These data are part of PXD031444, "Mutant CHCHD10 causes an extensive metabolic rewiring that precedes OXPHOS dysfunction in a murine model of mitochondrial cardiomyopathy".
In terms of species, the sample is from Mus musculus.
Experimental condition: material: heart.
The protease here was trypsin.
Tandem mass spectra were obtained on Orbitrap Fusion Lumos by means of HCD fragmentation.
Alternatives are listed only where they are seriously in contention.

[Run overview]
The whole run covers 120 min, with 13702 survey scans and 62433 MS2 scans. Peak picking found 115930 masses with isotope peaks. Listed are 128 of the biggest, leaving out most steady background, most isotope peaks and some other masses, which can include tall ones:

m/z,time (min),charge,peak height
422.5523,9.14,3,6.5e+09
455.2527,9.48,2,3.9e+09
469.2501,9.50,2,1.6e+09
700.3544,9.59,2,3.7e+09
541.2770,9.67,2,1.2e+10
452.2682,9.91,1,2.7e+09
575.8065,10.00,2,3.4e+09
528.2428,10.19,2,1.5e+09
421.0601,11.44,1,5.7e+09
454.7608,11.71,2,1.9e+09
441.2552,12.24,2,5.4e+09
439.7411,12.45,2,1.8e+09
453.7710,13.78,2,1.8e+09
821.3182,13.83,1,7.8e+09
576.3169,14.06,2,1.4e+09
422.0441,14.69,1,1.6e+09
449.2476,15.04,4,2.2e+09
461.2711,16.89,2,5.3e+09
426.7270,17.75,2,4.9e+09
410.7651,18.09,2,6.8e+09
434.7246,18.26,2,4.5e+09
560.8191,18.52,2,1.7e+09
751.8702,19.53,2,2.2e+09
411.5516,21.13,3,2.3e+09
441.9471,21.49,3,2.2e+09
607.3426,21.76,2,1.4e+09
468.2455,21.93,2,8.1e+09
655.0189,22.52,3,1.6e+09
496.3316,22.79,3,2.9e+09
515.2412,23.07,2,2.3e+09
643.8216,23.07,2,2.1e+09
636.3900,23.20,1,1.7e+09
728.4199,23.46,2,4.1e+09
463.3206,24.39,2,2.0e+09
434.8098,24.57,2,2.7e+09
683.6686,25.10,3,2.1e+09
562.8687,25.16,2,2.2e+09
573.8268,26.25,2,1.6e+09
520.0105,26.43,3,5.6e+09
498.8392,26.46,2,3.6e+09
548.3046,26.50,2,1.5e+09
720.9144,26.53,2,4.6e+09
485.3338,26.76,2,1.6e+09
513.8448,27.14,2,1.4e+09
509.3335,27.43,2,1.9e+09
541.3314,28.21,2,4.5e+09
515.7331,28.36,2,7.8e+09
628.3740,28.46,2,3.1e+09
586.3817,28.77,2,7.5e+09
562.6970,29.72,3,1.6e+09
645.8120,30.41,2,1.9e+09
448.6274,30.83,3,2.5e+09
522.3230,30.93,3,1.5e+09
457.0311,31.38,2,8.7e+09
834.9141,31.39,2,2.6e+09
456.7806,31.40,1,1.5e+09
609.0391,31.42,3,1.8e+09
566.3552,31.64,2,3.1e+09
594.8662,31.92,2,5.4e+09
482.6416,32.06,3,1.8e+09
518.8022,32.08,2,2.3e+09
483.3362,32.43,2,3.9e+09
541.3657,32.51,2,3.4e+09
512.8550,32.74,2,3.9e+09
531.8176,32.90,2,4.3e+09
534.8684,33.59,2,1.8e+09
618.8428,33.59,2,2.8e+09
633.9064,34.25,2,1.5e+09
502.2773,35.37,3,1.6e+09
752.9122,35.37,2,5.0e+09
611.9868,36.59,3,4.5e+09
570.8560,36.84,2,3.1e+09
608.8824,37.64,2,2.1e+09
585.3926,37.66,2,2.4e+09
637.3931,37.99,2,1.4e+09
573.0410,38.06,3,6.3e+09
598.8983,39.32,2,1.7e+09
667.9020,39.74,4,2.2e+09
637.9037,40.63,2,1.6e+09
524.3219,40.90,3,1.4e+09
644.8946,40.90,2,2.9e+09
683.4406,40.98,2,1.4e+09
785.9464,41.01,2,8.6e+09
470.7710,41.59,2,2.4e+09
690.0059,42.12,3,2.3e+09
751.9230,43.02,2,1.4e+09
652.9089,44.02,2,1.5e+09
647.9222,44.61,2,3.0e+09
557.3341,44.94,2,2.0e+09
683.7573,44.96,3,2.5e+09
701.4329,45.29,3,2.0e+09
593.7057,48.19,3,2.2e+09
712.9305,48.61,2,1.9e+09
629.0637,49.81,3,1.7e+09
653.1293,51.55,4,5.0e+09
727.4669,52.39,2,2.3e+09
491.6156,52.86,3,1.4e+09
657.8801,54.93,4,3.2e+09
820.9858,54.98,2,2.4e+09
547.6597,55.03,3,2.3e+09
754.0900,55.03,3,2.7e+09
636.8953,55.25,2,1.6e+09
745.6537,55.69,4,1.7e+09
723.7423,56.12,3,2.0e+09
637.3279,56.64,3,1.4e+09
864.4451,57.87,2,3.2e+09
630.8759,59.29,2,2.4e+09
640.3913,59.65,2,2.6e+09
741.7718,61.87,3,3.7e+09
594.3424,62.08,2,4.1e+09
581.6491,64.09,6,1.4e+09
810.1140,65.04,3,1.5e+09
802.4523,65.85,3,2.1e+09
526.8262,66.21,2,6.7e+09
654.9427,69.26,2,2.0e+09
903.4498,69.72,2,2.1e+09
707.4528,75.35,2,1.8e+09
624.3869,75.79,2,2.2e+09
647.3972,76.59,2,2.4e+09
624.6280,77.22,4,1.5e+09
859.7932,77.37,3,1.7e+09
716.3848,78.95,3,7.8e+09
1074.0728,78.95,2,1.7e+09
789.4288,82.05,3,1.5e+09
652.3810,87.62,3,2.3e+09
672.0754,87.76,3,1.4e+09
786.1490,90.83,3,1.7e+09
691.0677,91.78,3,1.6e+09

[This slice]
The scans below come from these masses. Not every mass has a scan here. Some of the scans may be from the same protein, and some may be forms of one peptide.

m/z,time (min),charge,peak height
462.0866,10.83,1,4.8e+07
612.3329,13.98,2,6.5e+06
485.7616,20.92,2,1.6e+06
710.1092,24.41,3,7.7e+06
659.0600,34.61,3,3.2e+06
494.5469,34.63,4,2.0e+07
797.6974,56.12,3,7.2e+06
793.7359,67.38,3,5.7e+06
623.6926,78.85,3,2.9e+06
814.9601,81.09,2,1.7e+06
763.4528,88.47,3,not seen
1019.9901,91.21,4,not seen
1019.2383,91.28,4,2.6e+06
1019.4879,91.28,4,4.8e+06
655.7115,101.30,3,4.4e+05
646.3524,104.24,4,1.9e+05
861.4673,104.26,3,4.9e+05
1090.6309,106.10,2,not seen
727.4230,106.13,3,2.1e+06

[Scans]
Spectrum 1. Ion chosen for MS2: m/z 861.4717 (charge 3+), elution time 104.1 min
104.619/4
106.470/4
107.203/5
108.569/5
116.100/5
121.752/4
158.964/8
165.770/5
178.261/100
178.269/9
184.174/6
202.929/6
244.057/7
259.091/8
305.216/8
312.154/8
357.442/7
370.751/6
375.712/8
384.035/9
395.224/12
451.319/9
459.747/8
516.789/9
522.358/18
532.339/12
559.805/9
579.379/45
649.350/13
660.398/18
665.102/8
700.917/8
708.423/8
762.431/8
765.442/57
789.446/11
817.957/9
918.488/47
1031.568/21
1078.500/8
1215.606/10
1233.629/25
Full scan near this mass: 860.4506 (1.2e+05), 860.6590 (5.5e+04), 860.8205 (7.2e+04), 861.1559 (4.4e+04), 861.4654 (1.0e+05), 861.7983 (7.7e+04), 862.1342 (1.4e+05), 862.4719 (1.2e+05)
Matches:
1. (tmtpro)-NLQQ(deam)EISDLTEQIAEGGK(tmtpro) | 90%
What each peak is: 451.319 = y1, 765.442 = y5, 532.339 = b2, 660.398 = b3, 789.446 = b4, 918.488 = b5, 1031.568 = b6, 1233.629 = b8, 559.805 = y8-NH3(2+), 1215.606 = b8-H2O, 305.216 = whole tag

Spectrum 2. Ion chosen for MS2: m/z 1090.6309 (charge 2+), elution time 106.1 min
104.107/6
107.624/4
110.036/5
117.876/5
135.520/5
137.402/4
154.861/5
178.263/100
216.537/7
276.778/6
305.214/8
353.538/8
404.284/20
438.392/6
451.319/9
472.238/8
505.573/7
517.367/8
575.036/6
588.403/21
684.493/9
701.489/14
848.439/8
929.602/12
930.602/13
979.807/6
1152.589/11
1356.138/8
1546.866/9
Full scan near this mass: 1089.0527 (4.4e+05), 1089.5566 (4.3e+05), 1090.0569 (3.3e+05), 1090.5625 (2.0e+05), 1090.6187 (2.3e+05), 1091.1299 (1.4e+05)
Matches:
1. (tmtpro)-VLALLDVPDMTQEK(tmtpro) | 99%
What each peak is: 451.319 = y1, 1152.589 = y7, 404.284 = b1, 517.367 = b2, 588.403 = b3, 701.489 = b4, 929.602 = b6, 305.214 = whole tag, 930.602 = b6+i

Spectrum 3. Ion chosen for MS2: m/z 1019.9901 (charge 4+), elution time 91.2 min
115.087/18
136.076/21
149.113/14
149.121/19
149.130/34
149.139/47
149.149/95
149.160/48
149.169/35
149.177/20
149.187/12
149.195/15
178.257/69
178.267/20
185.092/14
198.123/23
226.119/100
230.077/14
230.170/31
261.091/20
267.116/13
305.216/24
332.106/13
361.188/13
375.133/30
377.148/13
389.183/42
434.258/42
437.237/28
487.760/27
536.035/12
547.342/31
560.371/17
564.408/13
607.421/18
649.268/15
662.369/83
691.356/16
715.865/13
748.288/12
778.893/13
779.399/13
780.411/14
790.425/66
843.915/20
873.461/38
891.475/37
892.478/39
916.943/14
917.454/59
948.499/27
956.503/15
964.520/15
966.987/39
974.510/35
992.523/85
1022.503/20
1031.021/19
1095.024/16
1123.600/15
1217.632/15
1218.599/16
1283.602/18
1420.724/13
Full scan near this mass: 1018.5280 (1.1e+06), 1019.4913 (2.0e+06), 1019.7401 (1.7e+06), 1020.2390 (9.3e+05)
Matches:
1. (tmtpro)-ELDQTTPQYMENMEQVFEQC(cam)QQFEEK(tmtpro)R at M+3 | 85%
What each peak is: 607.421 = y2, 778.893 = y9(2+), 916.943 = y11(2+), 1095.024 = y14(2+), 434.258 = b1, 547.342 = b2, 662.369 = b3, 790.425 = b4, 891.475 = b5, 992.523 = b6, 1217.632 = b8, 1123.600 = y6-NH3, 873.461 = b5-H2O, 974.510 = b6-H2O, 375.133 = int MEN, 389.183 = int PQY, 649.268 = int PQYME, 136.076 = immonium Y, 305.216 = whole tag, 779.399 = y9(2+)+i, 892.478 = b5+i

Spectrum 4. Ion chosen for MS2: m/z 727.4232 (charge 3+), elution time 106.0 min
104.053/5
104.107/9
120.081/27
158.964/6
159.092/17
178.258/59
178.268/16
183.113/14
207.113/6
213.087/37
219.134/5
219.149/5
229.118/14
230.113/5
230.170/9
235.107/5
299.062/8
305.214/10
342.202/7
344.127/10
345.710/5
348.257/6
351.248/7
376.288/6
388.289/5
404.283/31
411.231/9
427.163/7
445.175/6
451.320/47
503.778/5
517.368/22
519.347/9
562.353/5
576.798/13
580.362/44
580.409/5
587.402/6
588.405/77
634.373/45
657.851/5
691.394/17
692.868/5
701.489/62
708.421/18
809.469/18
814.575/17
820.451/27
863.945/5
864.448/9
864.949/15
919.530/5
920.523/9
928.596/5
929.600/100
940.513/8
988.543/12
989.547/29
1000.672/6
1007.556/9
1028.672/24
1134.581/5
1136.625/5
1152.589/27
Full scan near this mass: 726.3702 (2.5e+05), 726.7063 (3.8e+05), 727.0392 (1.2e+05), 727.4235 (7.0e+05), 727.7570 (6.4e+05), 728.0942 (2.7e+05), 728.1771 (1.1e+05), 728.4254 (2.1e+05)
The same neutral mass as scan 2, at another charge and at about the same time. Recurring here: scan 2's b1, b2, b3, b4, b6, y1 and y7.
Matches:
1. (tmtpro)-VLALLDVPDMTQEK(tmtpro) | 99%
What each peak is: 451.320 = y1, 580.362 = y2, 708.421 = y3, 809.469 = y4, 940.513 = y5, 1152.589 = y7, 576.798 = y7(2+), 404.283 = b1, 517.368 = b2, 588.405 = b3, 701.489 = b4, 814.575 = b5, 929.600 = b6, 1028.672 = b7, 562.353 = y2-H2O, 691.394 = y3-NH3, 345.710 = y3-H2O(2+), 1134.581 = y7-H2O, 376.288 = a1, 1000.672 = a7, 213.087 = int PD, 229.118 = int LD, 230.113 = int TQ, 342.202 = int LLD, 344.127 = int PDM, 445.175 = int PDMT, 104.053 = immonium M, 305.214 = whole tag

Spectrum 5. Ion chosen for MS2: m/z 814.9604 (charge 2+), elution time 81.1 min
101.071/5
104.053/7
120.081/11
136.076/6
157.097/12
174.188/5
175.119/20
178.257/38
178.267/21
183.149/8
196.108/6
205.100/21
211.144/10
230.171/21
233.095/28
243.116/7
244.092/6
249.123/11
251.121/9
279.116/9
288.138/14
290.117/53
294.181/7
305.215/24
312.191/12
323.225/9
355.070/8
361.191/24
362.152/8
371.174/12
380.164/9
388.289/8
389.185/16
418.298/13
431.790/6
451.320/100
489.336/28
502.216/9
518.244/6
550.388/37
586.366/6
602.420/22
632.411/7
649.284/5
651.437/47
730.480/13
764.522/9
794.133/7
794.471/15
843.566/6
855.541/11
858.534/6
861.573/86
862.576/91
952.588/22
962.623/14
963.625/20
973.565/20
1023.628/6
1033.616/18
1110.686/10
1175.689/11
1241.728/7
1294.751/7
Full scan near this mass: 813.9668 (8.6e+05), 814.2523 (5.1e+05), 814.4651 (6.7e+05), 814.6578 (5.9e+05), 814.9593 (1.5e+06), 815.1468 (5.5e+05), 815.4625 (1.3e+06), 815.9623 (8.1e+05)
Matches:
1. TMGVMFTPLTVK(tmtpro) | 99%
What each peak is: 451.320 = y1, 550.388 = y2, 651.437 = y3, 764.522 = y4, 861.573 = y5, 962.623 = y6, 233.095 = b2, 290.117 = b3, 389.185 = b4, 843.566 = y5-H2O, 371.174 = b4-H2O, 502.216 = b5-H2O, 649.284 = b6-H2O, 205.100 = a2, 361.191 = a4, 157.097 = int GV, 183.149 = int PL-CO, 211.144 = int PL, 249.123 = int FT, 251.121 = int MF-CO, 279.116 = int MF, 288.138 = int MGV, 294.181 = int TPL-H2O, 312.191 = int TPL, 362.152 = int MFT-H2O, 380.164 = int MFT, 104.053 = immonium M, 120.081 = immonium F, 305.215 = whole tag, 862.576 = y5+i

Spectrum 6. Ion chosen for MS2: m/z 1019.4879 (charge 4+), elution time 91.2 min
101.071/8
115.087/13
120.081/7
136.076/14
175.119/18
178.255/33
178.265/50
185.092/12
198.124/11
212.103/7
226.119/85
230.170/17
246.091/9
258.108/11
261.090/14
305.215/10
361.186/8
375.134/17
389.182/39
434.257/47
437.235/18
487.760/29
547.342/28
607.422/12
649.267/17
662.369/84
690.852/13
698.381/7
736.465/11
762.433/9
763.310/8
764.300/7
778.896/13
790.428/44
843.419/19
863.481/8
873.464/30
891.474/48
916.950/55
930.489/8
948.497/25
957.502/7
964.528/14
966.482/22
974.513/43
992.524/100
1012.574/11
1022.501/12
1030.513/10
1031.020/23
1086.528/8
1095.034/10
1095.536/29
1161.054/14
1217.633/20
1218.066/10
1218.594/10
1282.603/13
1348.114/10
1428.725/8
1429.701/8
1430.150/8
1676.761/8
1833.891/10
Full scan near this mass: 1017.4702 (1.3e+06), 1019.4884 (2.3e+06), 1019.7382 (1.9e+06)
Matches:
1. (tmtpro)-ELDQTTPQYMENMEQ(deam)VFEQC(cam)QQFEEK(tmtpro)R | 35%
2. (tmtpro)-ELDQTTPQYMEN(deam)MEQVFEQC(cam)QQFEEK(tmtpro)R | 35%
3. (tmtpro)-ELDQTTPQYMENMEQVFEQC(cam)QQFEEK(tmtpro)R at M+1 | 25%
What each peak is, taking the likeliest candidate: 175.119 = y1, 607.422 = y2, 736.465 = y3, 1012.574 = y5, 1428.725 = y8, 778.896 = y9(2+), 843.419 = y10(2+), 916.950 = y11(2+), 966.482 = y12(2+), 1095.536 = y14(2+), 1161.054 = y15(2+), 1218.066 = y16(2+), 1282.603 = y17(2+), 1348.114 = y18(2+), 434.257 = b1, 547.342 = b2, 662.369 = b3, 790.428 = b4, 891.474 = b5, 992.524 = b6, 1217.633 = b8, 1022.501 = y13-NH3(2+), 1086.528 = y14-H2O(2+), 873.464 = b5-H2O, 974.513 = b6-H2O, 762.433 = a4, 863.481 = a5, 964.528 = a6, 198.124 = int PQ-CO, 226.119 = int PQ, 246.091 = int NM, 258.108 = int EQ, 261.090 = int ME, 375.134 = int MEN, 389.182 = int PQY, 649.267 = int PQYME, 763.310 = int PQYMEN, 101.071 = immonium Q, 120.081 = immonium F, 136.076 = immonium Y, 305.215 = whole tag

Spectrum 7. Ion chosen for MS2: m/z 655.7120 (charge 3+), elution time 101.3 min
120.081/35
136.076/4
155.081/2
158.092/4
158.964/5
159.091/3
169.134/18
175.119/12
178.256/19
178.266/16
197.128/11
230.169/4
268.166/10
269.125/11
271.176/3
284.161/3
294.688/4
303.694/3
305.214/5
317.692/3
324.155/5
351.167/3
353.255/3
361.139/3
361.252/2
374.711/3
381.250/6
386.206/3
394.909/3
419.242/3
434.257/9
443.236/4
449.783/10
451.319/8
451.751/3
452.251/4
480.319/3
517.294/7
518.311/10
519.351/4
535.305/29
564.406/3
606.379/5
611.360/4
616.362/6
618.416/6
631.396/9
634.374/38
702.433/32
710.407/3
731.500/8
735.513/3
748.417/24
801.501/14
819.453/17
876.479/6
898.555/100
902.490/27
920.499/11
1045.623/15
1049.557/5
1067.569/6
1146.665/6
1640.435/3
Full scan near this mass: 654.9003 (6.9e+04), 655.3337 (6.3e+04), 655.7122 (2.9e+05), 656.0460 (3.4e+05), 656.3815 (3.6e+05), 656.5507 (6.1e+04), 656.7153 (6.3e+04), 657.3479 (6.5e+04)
Matches:
1. (tmtpro)-ETVNATFPVAIVMLR | 99%
What each peak is: 175.119 = y1, 419.242 = y3, 518.311 = y4, 631.396 = y5, 702.433 = y6, 801.501 = y7, 898.555 = y8, 449.783 = y8(2+), 1045.623 = y9, 1146.665 = y10, 434.257 = b1, 535.305 = b2, 634.374 = b3, 748.417 = b4, 819.453 = b5, 920.499 = b6, 1067.569 = b7, 158.092 = y1-NH3, 271.176 = y2-NH3, 517.294 = b2-H2O, 616.362 = b3-H2O, 902.490 = b6-H2O, 1049.557 = b7-H2O, 606.379 = a3, 169.134 = int PV-CO, 197.128 = int PV, 268.166 = int PVA, 381.250 = int PVAI, 386.206 = int TVNA, 480.319 = int PVAIV, 611.360 = int PVAIVM, 120.081 = immonium F, 305.214 = whole tag

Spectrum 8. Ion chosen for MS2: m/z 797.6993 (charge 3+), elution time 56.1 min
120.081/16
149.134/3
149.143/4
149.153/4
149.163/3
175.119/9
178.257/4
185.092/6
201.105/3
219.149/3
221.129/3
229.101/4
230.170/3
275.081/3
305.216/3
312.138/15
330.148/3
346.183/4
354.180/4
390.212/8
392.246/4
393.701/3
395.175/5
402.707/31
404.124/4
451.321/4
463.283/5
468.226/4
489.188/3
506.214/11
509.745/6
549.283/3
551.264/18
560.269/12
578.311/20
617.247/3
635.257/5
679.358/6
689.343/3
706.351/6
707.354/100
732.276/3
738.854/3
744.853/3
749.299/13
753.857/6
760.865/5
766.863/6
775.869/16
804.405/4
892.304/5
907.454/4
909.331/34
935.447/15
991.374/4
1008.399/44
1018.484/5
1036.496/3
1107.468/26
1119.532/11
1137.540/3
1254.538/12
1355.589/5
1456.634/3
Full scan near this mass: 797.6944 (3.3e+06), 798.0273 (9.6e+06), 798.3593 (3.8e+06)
Matches:
1. (tmtpro)-SADEPMTTFVVC(cam)NEC(cam)GNR | 99%
What each peak is: 175.119 = y1, 346.183 = y3, 506.214 = y4, 635.257 = y5, 749.299 = y6, 909.331 = y7, 1008.399 = y8, 1107.468 = y9, 1254.538 = y10, 1355.589 = y11, 1456.634 = y12, 392.246 = b1, 463.283 = b2, 578.311 = b3, 707.354 = b4, 804.405 = b5, 935.447 = b6, 1036.496 = b7, 1137.540 = b8, 489.188 = y4-NH3, 617.247 = y5-H2O, 732.276 = y6-NH3, 892.304 = y7-NH3, 991.374 = y8-NH3, 689.343 = b4-H2O, 1018.484 = b7-H2O, 1119.532 = b8-H2O, 679.358 = a4, 907.454 = a6, 201.105 = int PM-CO, 229.101 = int PM, 275.081 = int C(cam)N, 312.138 = int PMT-H2O, 330.148 = int PMT, 404.124 = int C(cam)NE, 120.081 = immonium F, 305.216 = whole tag

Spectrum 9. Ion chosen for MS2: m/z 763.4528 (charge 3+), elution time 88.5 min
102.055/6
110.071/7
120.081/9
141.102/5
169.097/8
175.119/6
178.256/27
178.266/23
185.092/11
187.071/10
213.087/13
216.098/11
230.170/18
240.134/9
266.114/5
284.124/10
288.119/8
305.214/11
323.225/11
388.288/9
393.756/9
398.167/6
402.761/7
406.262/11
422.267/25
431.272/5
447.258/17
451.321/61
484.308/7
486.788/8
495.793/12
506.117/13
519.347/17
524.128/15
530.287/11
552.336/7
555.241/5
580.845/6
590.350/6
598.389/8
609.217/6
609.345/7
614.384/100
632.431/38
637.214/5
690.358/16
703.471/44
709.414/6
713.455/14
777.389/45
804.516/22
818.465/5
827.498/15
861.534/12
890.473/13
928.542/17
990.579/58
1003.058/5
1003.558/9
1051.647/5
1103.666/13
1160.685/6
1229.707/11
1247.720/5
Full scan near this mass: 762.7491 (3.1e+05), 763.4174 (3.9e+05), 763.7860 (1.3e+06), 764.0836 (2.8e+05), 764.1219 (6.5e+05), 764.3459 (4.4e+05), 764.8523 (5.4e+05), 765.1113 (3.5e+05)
Matches:
1. (tmtpro)-TILATGELGSLTNVYK(tmtpro) | 99%
What each peak is: 451.321 = y1, 614.384 = y2, 713.455 = y3, 827.498 = y4, 928.542 = y5, 406.262 = b1, 519.347 = b2, 632.431 = b3, 703.471 = b4, 804.516 = b5, 861.534 = b6, 990.579 = b7, 1103.666 = b8, 1160.685 = b9, 1247.720 = b10, 1229.707 = b10-H2O, 187.071 = int GE, 216.098 = int TN, 288.119 = int TGE, 102.055 = immonium E, 305.214 = whole tag

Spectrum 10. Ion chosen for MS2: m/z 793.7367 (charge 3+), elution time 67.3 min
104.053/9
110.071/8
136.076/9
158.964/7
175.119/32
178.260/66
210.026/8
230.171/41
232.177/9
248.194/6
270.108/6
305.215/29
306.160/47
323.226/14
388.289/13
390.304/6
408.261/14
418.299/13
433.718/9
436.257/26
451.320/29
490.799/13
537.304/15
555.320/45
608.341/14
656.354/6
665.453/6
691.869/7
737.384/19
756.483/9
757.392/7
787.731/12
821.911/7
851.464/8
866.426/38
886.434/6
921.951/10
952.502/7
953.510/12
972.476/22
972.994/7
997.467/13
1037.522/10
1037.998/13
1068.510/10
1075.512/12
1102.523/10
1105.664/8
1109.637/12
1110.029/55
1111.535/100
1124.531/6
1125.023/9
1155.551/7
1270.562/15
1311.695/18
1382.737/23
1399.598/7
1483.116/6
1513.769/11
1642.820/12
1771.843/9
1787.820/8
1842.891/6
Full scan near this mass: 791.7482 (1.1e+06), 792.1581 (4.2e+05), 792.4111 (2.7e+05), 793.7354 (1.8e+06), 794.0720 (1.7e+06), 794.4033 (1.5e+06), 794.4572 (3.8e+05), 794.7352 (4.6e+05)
Matches:
1. (tmtpro)-MTAEEMASDELK(tmtpro)EMR | 99%
What each peak is: 175.119 = y1, 306.160 = y2, 490.799 = y5(2+), 1109.637 = y6, 555.320 = y6(2+), 1311.695 = y8, 656.354 = y8(2+), 1382.737 = y9, 691.869 = y9(2+), 1513.769 = y10, 757.392 = y10(2+), 1642.820 = y11, 821.911 = y11(2+), 1771.843 = y12, 886.434 = y12(2+), 1842.891 = y13, 921.951 = y13(2+), 972.476 = y14(2+), 436.257 = b1, 537.304 = b2, 608.341 = b3, 737.384 = b4, 866.426 = b5, 997.467 = b6, 1068.510 = b7, 1270.562 = b9, 1399.598 = b10, 972.994 = b12(2+), 1037.522 = b13(2+), 408.261 = a1, 787.731 = p-H2O(3+), 104.053 = immonium M, 305.215 = whole tag

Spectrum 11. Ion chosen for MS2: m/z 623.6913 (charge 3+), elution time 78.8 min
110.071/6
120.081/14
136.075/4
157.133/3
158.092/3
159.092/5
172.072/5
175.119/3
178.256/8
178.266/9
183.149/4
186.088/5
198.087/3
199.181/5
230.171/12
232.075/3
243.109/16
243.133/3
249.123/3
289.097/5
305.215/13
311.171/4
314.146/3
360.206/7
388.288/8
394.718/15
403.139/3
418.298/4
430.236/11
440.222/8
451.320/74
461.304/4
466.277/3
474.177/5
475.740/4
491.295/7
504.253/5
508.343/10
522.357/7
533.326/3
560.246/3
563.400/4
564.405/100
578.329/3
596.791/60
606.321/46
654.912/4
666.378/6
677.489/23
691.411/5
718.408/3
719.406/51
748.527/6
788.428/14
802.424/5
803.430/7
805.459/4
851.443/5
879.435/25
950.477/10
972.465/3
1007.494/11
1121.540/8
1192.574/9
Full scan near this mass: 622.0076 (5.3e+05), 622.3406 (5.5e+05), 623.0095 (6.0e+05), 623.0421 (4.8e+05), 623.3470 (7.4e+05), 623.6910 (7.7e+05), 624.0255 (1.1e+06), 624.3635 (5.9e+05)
Matches:
1. (tmtpro)-WDIC(cam)AGNAILK(tmtpro) | 99%
What each peak is: 451.320 = y1, 564.405 = y2, 677.489 = y3, 748.527 = y4, 491.295 = b1, 606.321 = b2, 719.406 = b3, 879.435 = b4, 950.477 = b5, 1007.494 = b6, 1121.540 = b7, 1192.574 = b8, 578.329 = a2, 691.411 = a3, 851.443 = a4, 158.092 = int NA-CO, 172.072 = int GN, 186.088 = int NA, 232.075 = int C(cam)A, 243.109 = int AGN, 289.097 = int C(cam)AG, 314.146 = int AGNA, 403.139 = int C(cam)AGN, 159.092 = immonium W, 305.215 = whole tag

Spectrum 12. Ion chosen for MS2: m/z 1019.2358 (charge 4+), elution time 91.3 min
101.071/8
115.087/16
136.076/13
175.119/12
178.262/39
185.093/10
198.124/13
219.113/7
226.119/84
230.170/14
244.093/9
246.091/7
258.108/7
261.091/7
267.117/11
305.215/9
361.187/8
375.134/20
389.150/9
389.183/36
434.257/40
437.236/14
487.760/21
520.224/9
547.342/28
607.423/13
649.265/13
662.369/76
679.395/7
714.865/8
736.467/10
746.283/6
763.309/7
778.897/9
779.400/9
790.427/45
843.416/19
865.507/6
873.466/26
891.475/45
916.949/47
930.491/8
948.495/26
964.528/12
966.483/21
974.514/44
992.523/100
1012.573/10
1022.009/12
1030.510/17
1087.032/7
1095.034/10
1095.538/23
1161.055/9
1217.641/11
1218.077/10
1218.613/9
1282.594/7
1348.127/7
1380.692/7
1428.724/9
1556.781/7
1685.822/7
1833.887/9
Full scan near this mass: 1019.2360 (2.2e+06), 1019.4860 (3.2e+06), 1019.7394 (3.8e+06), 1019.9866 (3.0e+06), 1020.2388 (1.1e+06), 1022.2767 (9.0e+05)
Matches:
1. (tmtpro)-ELDQTTPQYMENMEQVFEQC(cam)QQFEEK(tmtpro)R | 99%
What each peak is: 175.119 = y1, 607.423 = y2, 736.467 = y3, 865.507 = y4, 1012.573 = y5, 1428.724 = y8, 714.865 = y8(2+), 1556.781 = y9, 778.897 = y9(2+), 1685.822 = y10, 843.416 = y10(2+), 916.949 = y11(2+), 966.483 = y12(2+), 1030.510 = y13(2+), 1095.034 = y14(2+), 434.257 = b1, 547.342 = b2, 662.369 = b3, 790.427 = b4, 891.475 = b5, 992.523 = b6, 1217.641 = b8, 1380.692 = b9, 1022.009 = y13-NH3(2+), 873.466 = b5-H2O, 974.514 = b6-H2O, 964.528 = a6, 198.124 = int PQ-CO, 226.119 = int PQ, 244.093 = int DQ, 246.091 = int NM, 258.108 = int EQ, 261.091 = int ME, 375.134 = int MEN, 389.150 = int MEQ, 389.183 = int PQY, 520.224 = int PQYM, 649.265 = int PQYME, 763.309 = int PQYMEN, 101.071 = immonium Q, 136.076 = immonium Y, 305.215 = whole tag, 779.400 = y9(2+)+i, 1095.538 = y14(2+)+i

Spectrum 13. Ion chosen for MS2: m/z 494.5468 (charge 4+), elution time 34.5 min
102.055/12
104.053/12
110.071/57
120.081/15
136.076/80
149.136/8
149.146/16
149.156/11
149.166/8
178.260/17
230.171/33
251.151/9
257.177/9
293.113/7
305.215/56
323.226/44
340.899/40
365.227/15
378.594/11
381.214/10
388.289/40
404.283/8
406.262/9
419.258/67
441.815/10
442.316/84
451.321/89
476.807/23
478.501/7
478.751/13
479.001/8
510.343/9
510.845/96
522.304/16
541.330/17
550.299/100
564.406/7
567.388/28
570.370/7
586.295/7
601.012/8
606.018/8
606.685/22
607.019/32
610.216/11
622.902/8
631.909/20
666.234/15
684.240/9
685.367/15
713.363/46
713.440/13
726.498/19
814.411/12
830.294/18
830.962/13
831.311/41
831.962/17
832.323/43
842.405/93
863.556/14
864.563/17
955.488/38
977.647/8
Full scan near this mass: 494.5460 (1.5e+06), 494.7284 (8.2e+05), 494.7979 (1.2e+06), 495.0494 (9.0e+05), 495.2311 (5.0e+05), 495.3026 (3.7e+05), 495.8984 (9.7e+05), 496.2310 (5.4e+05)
Matches:
1. (tmtpro)-NMYELHK(tmtpro)K(tmtpro) | 99%
What each peak is: 451.321 = y1, 442.316 = y2(2+), 510.845 = y3(2+), 340.899 = y3(3+), 567.388 = y4(2+), 378.594 = y4(3+), 631.909 = y5(2+), 713.440 = y6(2+), 419.258 = b1, 550.299 = b2, 713.363 = b3, 842.405 = b4, 955.488 = b5, 622.902 = y5-H2O(2+), 522.304 = a2, 685.367 = a3, 814.411 = a4, 251.151 = int LH, 293.113 = int YE, 570.370 = int HK(tmtpro), 102.055 = immonium E, 104.053 = immonium M, 110.071 = immonium H, 136.076 = immonium Y, 305.215 = whole tag

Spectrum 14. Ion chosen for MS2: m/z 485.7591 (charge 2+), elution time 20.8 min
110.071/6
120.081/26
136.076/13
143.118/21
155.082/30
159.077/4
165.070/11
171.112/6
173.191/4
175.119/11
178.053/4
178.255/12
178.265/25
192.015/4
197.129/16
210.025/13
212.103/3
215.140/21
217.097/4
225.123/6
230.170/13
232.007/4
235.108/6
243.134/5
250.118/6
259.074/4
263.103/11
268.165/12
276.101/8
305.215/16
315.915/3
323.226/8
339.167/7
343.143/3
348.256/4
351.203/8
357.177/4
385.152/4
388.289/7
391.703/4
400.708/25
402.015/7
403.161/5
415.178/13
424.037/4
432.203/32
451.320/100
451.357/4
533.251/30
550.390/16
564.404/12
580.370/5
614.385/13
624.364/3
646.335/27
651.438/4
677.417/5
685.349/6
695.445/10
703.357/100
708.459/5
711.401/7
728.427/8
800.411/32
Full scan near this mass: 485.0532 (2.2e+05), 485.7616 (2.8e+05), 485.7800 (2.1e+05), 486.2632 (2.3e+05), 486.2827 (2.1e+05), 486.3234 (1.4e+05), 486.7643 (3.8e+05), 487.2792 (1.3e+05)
Matches: no reliable match

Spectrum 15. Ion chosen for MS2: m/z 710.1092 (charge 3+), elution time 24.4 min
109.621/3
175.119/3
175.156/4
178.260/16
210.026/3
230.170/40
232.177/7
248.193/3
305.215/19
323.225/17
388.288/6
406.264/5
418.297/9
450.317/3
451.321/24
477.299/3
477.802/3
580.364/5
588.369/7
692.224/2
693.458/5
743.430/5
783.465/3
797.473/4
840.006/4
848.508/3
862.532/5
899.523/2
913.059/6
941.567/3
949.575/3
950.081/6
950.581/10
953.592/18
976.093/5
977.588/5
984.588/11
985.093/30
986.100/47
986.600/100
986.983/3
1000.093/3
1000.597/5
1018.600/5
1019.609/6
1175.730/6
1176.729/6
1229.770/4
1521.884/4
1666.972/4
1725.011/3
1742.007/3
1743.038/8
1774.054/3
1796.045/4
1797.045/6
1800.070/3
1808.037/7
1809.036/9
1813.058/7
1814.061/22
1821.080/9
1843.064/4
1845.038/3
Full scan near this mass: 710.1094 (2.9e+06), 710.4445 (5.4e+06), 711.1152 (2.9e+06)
Matches:
1. (tmtpro)-TK(tmtpro)DK(tmtpro)YEK(tmtpro) | 90%
What each peak is: 451.321 = y1, 580.364 = y2, 743.430 = y3, 1175.730 = y4, 588.369 = y4(2+), 406.264 = b1, 953.592 = b3, 477.299 = b3(2+), 693.458 = b4(2+), 305.215 = whole tag, 477.802 = b3(2+)+i, 1176.729 = y4+i

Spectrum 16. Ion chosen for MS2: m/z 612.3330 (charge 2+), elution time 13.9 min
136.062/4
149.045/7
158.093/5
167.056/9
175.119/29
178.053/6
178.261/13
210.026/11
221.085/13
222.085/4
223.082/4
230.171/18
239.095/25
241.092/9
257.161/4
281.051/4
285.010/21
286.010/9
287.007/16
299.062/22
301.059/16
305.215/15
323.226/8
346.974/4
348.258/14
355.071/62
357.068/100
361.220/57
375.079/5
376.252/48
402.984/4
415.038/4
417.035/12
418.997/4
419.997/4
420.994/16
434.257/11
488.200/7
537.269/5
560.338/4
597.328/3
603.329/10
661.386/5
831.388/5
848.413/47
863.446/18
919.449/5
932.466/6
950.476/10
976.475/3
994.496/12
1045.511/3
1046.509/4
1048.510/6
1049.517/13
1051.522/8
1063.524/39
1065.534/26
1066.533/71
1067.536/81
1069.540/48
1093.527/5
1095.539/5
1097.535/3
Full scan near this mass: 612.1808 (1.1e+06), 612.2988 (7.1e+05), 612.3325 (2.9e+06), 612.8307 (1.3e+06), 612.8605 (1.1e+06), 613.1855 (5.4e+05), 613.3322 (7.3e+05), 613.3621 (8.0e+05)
Matches:
1. (tmtpro)-APSTSDSVR | 99%
What each peak is: 175.119 = y1, 361.220 = y3, 848.413 = y8, 376.252 = b1, 560.338 = b3, 661.386 = b4, 863.446 = b6, 950.476 = b7, 158.093 = y1-NH3, 257.161 = y2-NH3, 831.388 = y8-NH3, 932.466 = b7-H2O, 348.258 = a1, 603.329 = p-H2O(2+), 488.200 = int PSTSD, 305.215 = whole tag

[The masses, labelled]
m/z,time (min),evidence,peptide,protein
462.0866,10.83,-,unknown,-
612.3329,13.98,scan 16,(tmtpro)-APSTSDSVR,Tcea1
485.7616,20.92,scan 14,unknown,-
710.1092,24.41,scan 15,(tmtpro)-TK(tmtpro)DK(tmtpro)YEK(tmtpro),Pacsin2
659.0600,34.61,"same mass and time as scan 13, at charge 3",(tmtpro)-NMYELHK(tmtpro)K(tmtpro),Eif3f
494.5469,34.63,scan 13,(tmtpro)-NMYELHK(tmtpro)K(tmtpro),Eif3f
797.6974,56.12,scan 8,(tmtpro)-SADEPMTTFVVC(cam)NEC(cam)GNR,Tcea1
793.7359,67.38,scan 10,(tmtpro)-MTAEEMASDELK(tmtpro)EMR,Tcea1
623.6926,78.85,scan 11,(tmtpro)-WDIC(cam)AGNAILK(tmtpro),Bpnt2
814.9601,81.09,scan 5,TMGVMFTPLTVK(tmtpro),Eif3f
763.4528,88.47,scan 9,(tmtpro)-TILATGELGSLTNVYK(tmtpro),Dera
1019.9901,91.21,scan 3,(tmtpro)-ELDQTTPQYMENMEQVFEQC(cam)QQFEEK(tmtpro)R at M+3,Pacsin2
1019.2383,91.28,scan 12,(tmtpro)-ELDQTTPQYMENMEQVFEQC(cam)QQFEEK(tmtpro)R,Pacsin2
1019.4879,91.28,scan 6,(tmtpro)-ELDQTTPQYMENMEQ(deam)VFEQC(cam)QQFEEK(tmtpro)R (modification uncertain),Pacsin2
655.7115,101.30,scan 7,(tmtpro)-ETVNATFPVAIVMLR,Dera
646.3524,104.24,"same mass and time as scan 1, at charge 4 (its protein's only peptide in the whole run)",(tmtpro)-NLQQ(deam)EISDLTEQIAEGGK(tmtpro),Myh4 (or a close relative) (rests on one peptide)
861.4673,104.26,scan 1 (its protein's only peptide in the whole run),(tmtpro)-NLQQ(deam)EISDLTEQIAEGGK(tmtpro),Myh4 (or a close relative) (rests on one peptide)
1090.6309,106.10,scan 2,(tmtpro)-VLALLDVPDMTQEK(tmtpro),Bpnt2
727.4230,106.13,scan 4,(tmtpro)-VLALLDVPDMTQEK(tmtpro),Bpnt2

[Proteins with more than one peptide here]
- Scans 2, 4 and 11: 2 peptides of Golgi-resident adenosine 3',5'-bisphosphate 3'-phosphatase (Bpnt2, Q80V26). These scans cover residues 271-284 and 297-307 of its 356 residues.
- Scans 3, 6, 12 and 15: 2 peptides of Protein kinase C and casein kinase substrate in neurons protein 2 (Pacsin2, Q9WVE8). These scans cover residues 204-210 and 214-240 of its 486 residues.
- Scans 5 and 13: 2 peptides of Eukaryotic translation initiation factor 3 subunit F (Eif3f, Q9DCH4). These scans cover residues 159-166 and 231-242 of its 361 residues.
- Scans 7 and 9: 2 peptides of Deoxyribose-phosphate aldolase (Dera, Q91YP3). These scans cover residues 189-204 and 224-238 of its 318 residues.
- Scans 8, 10 and 16: 3 peptides of Transcription elongation factor A protein 1 (Tcea1, P10711). These scans cover residues 133-141, 223-237 and 280-297 of its 301 residues.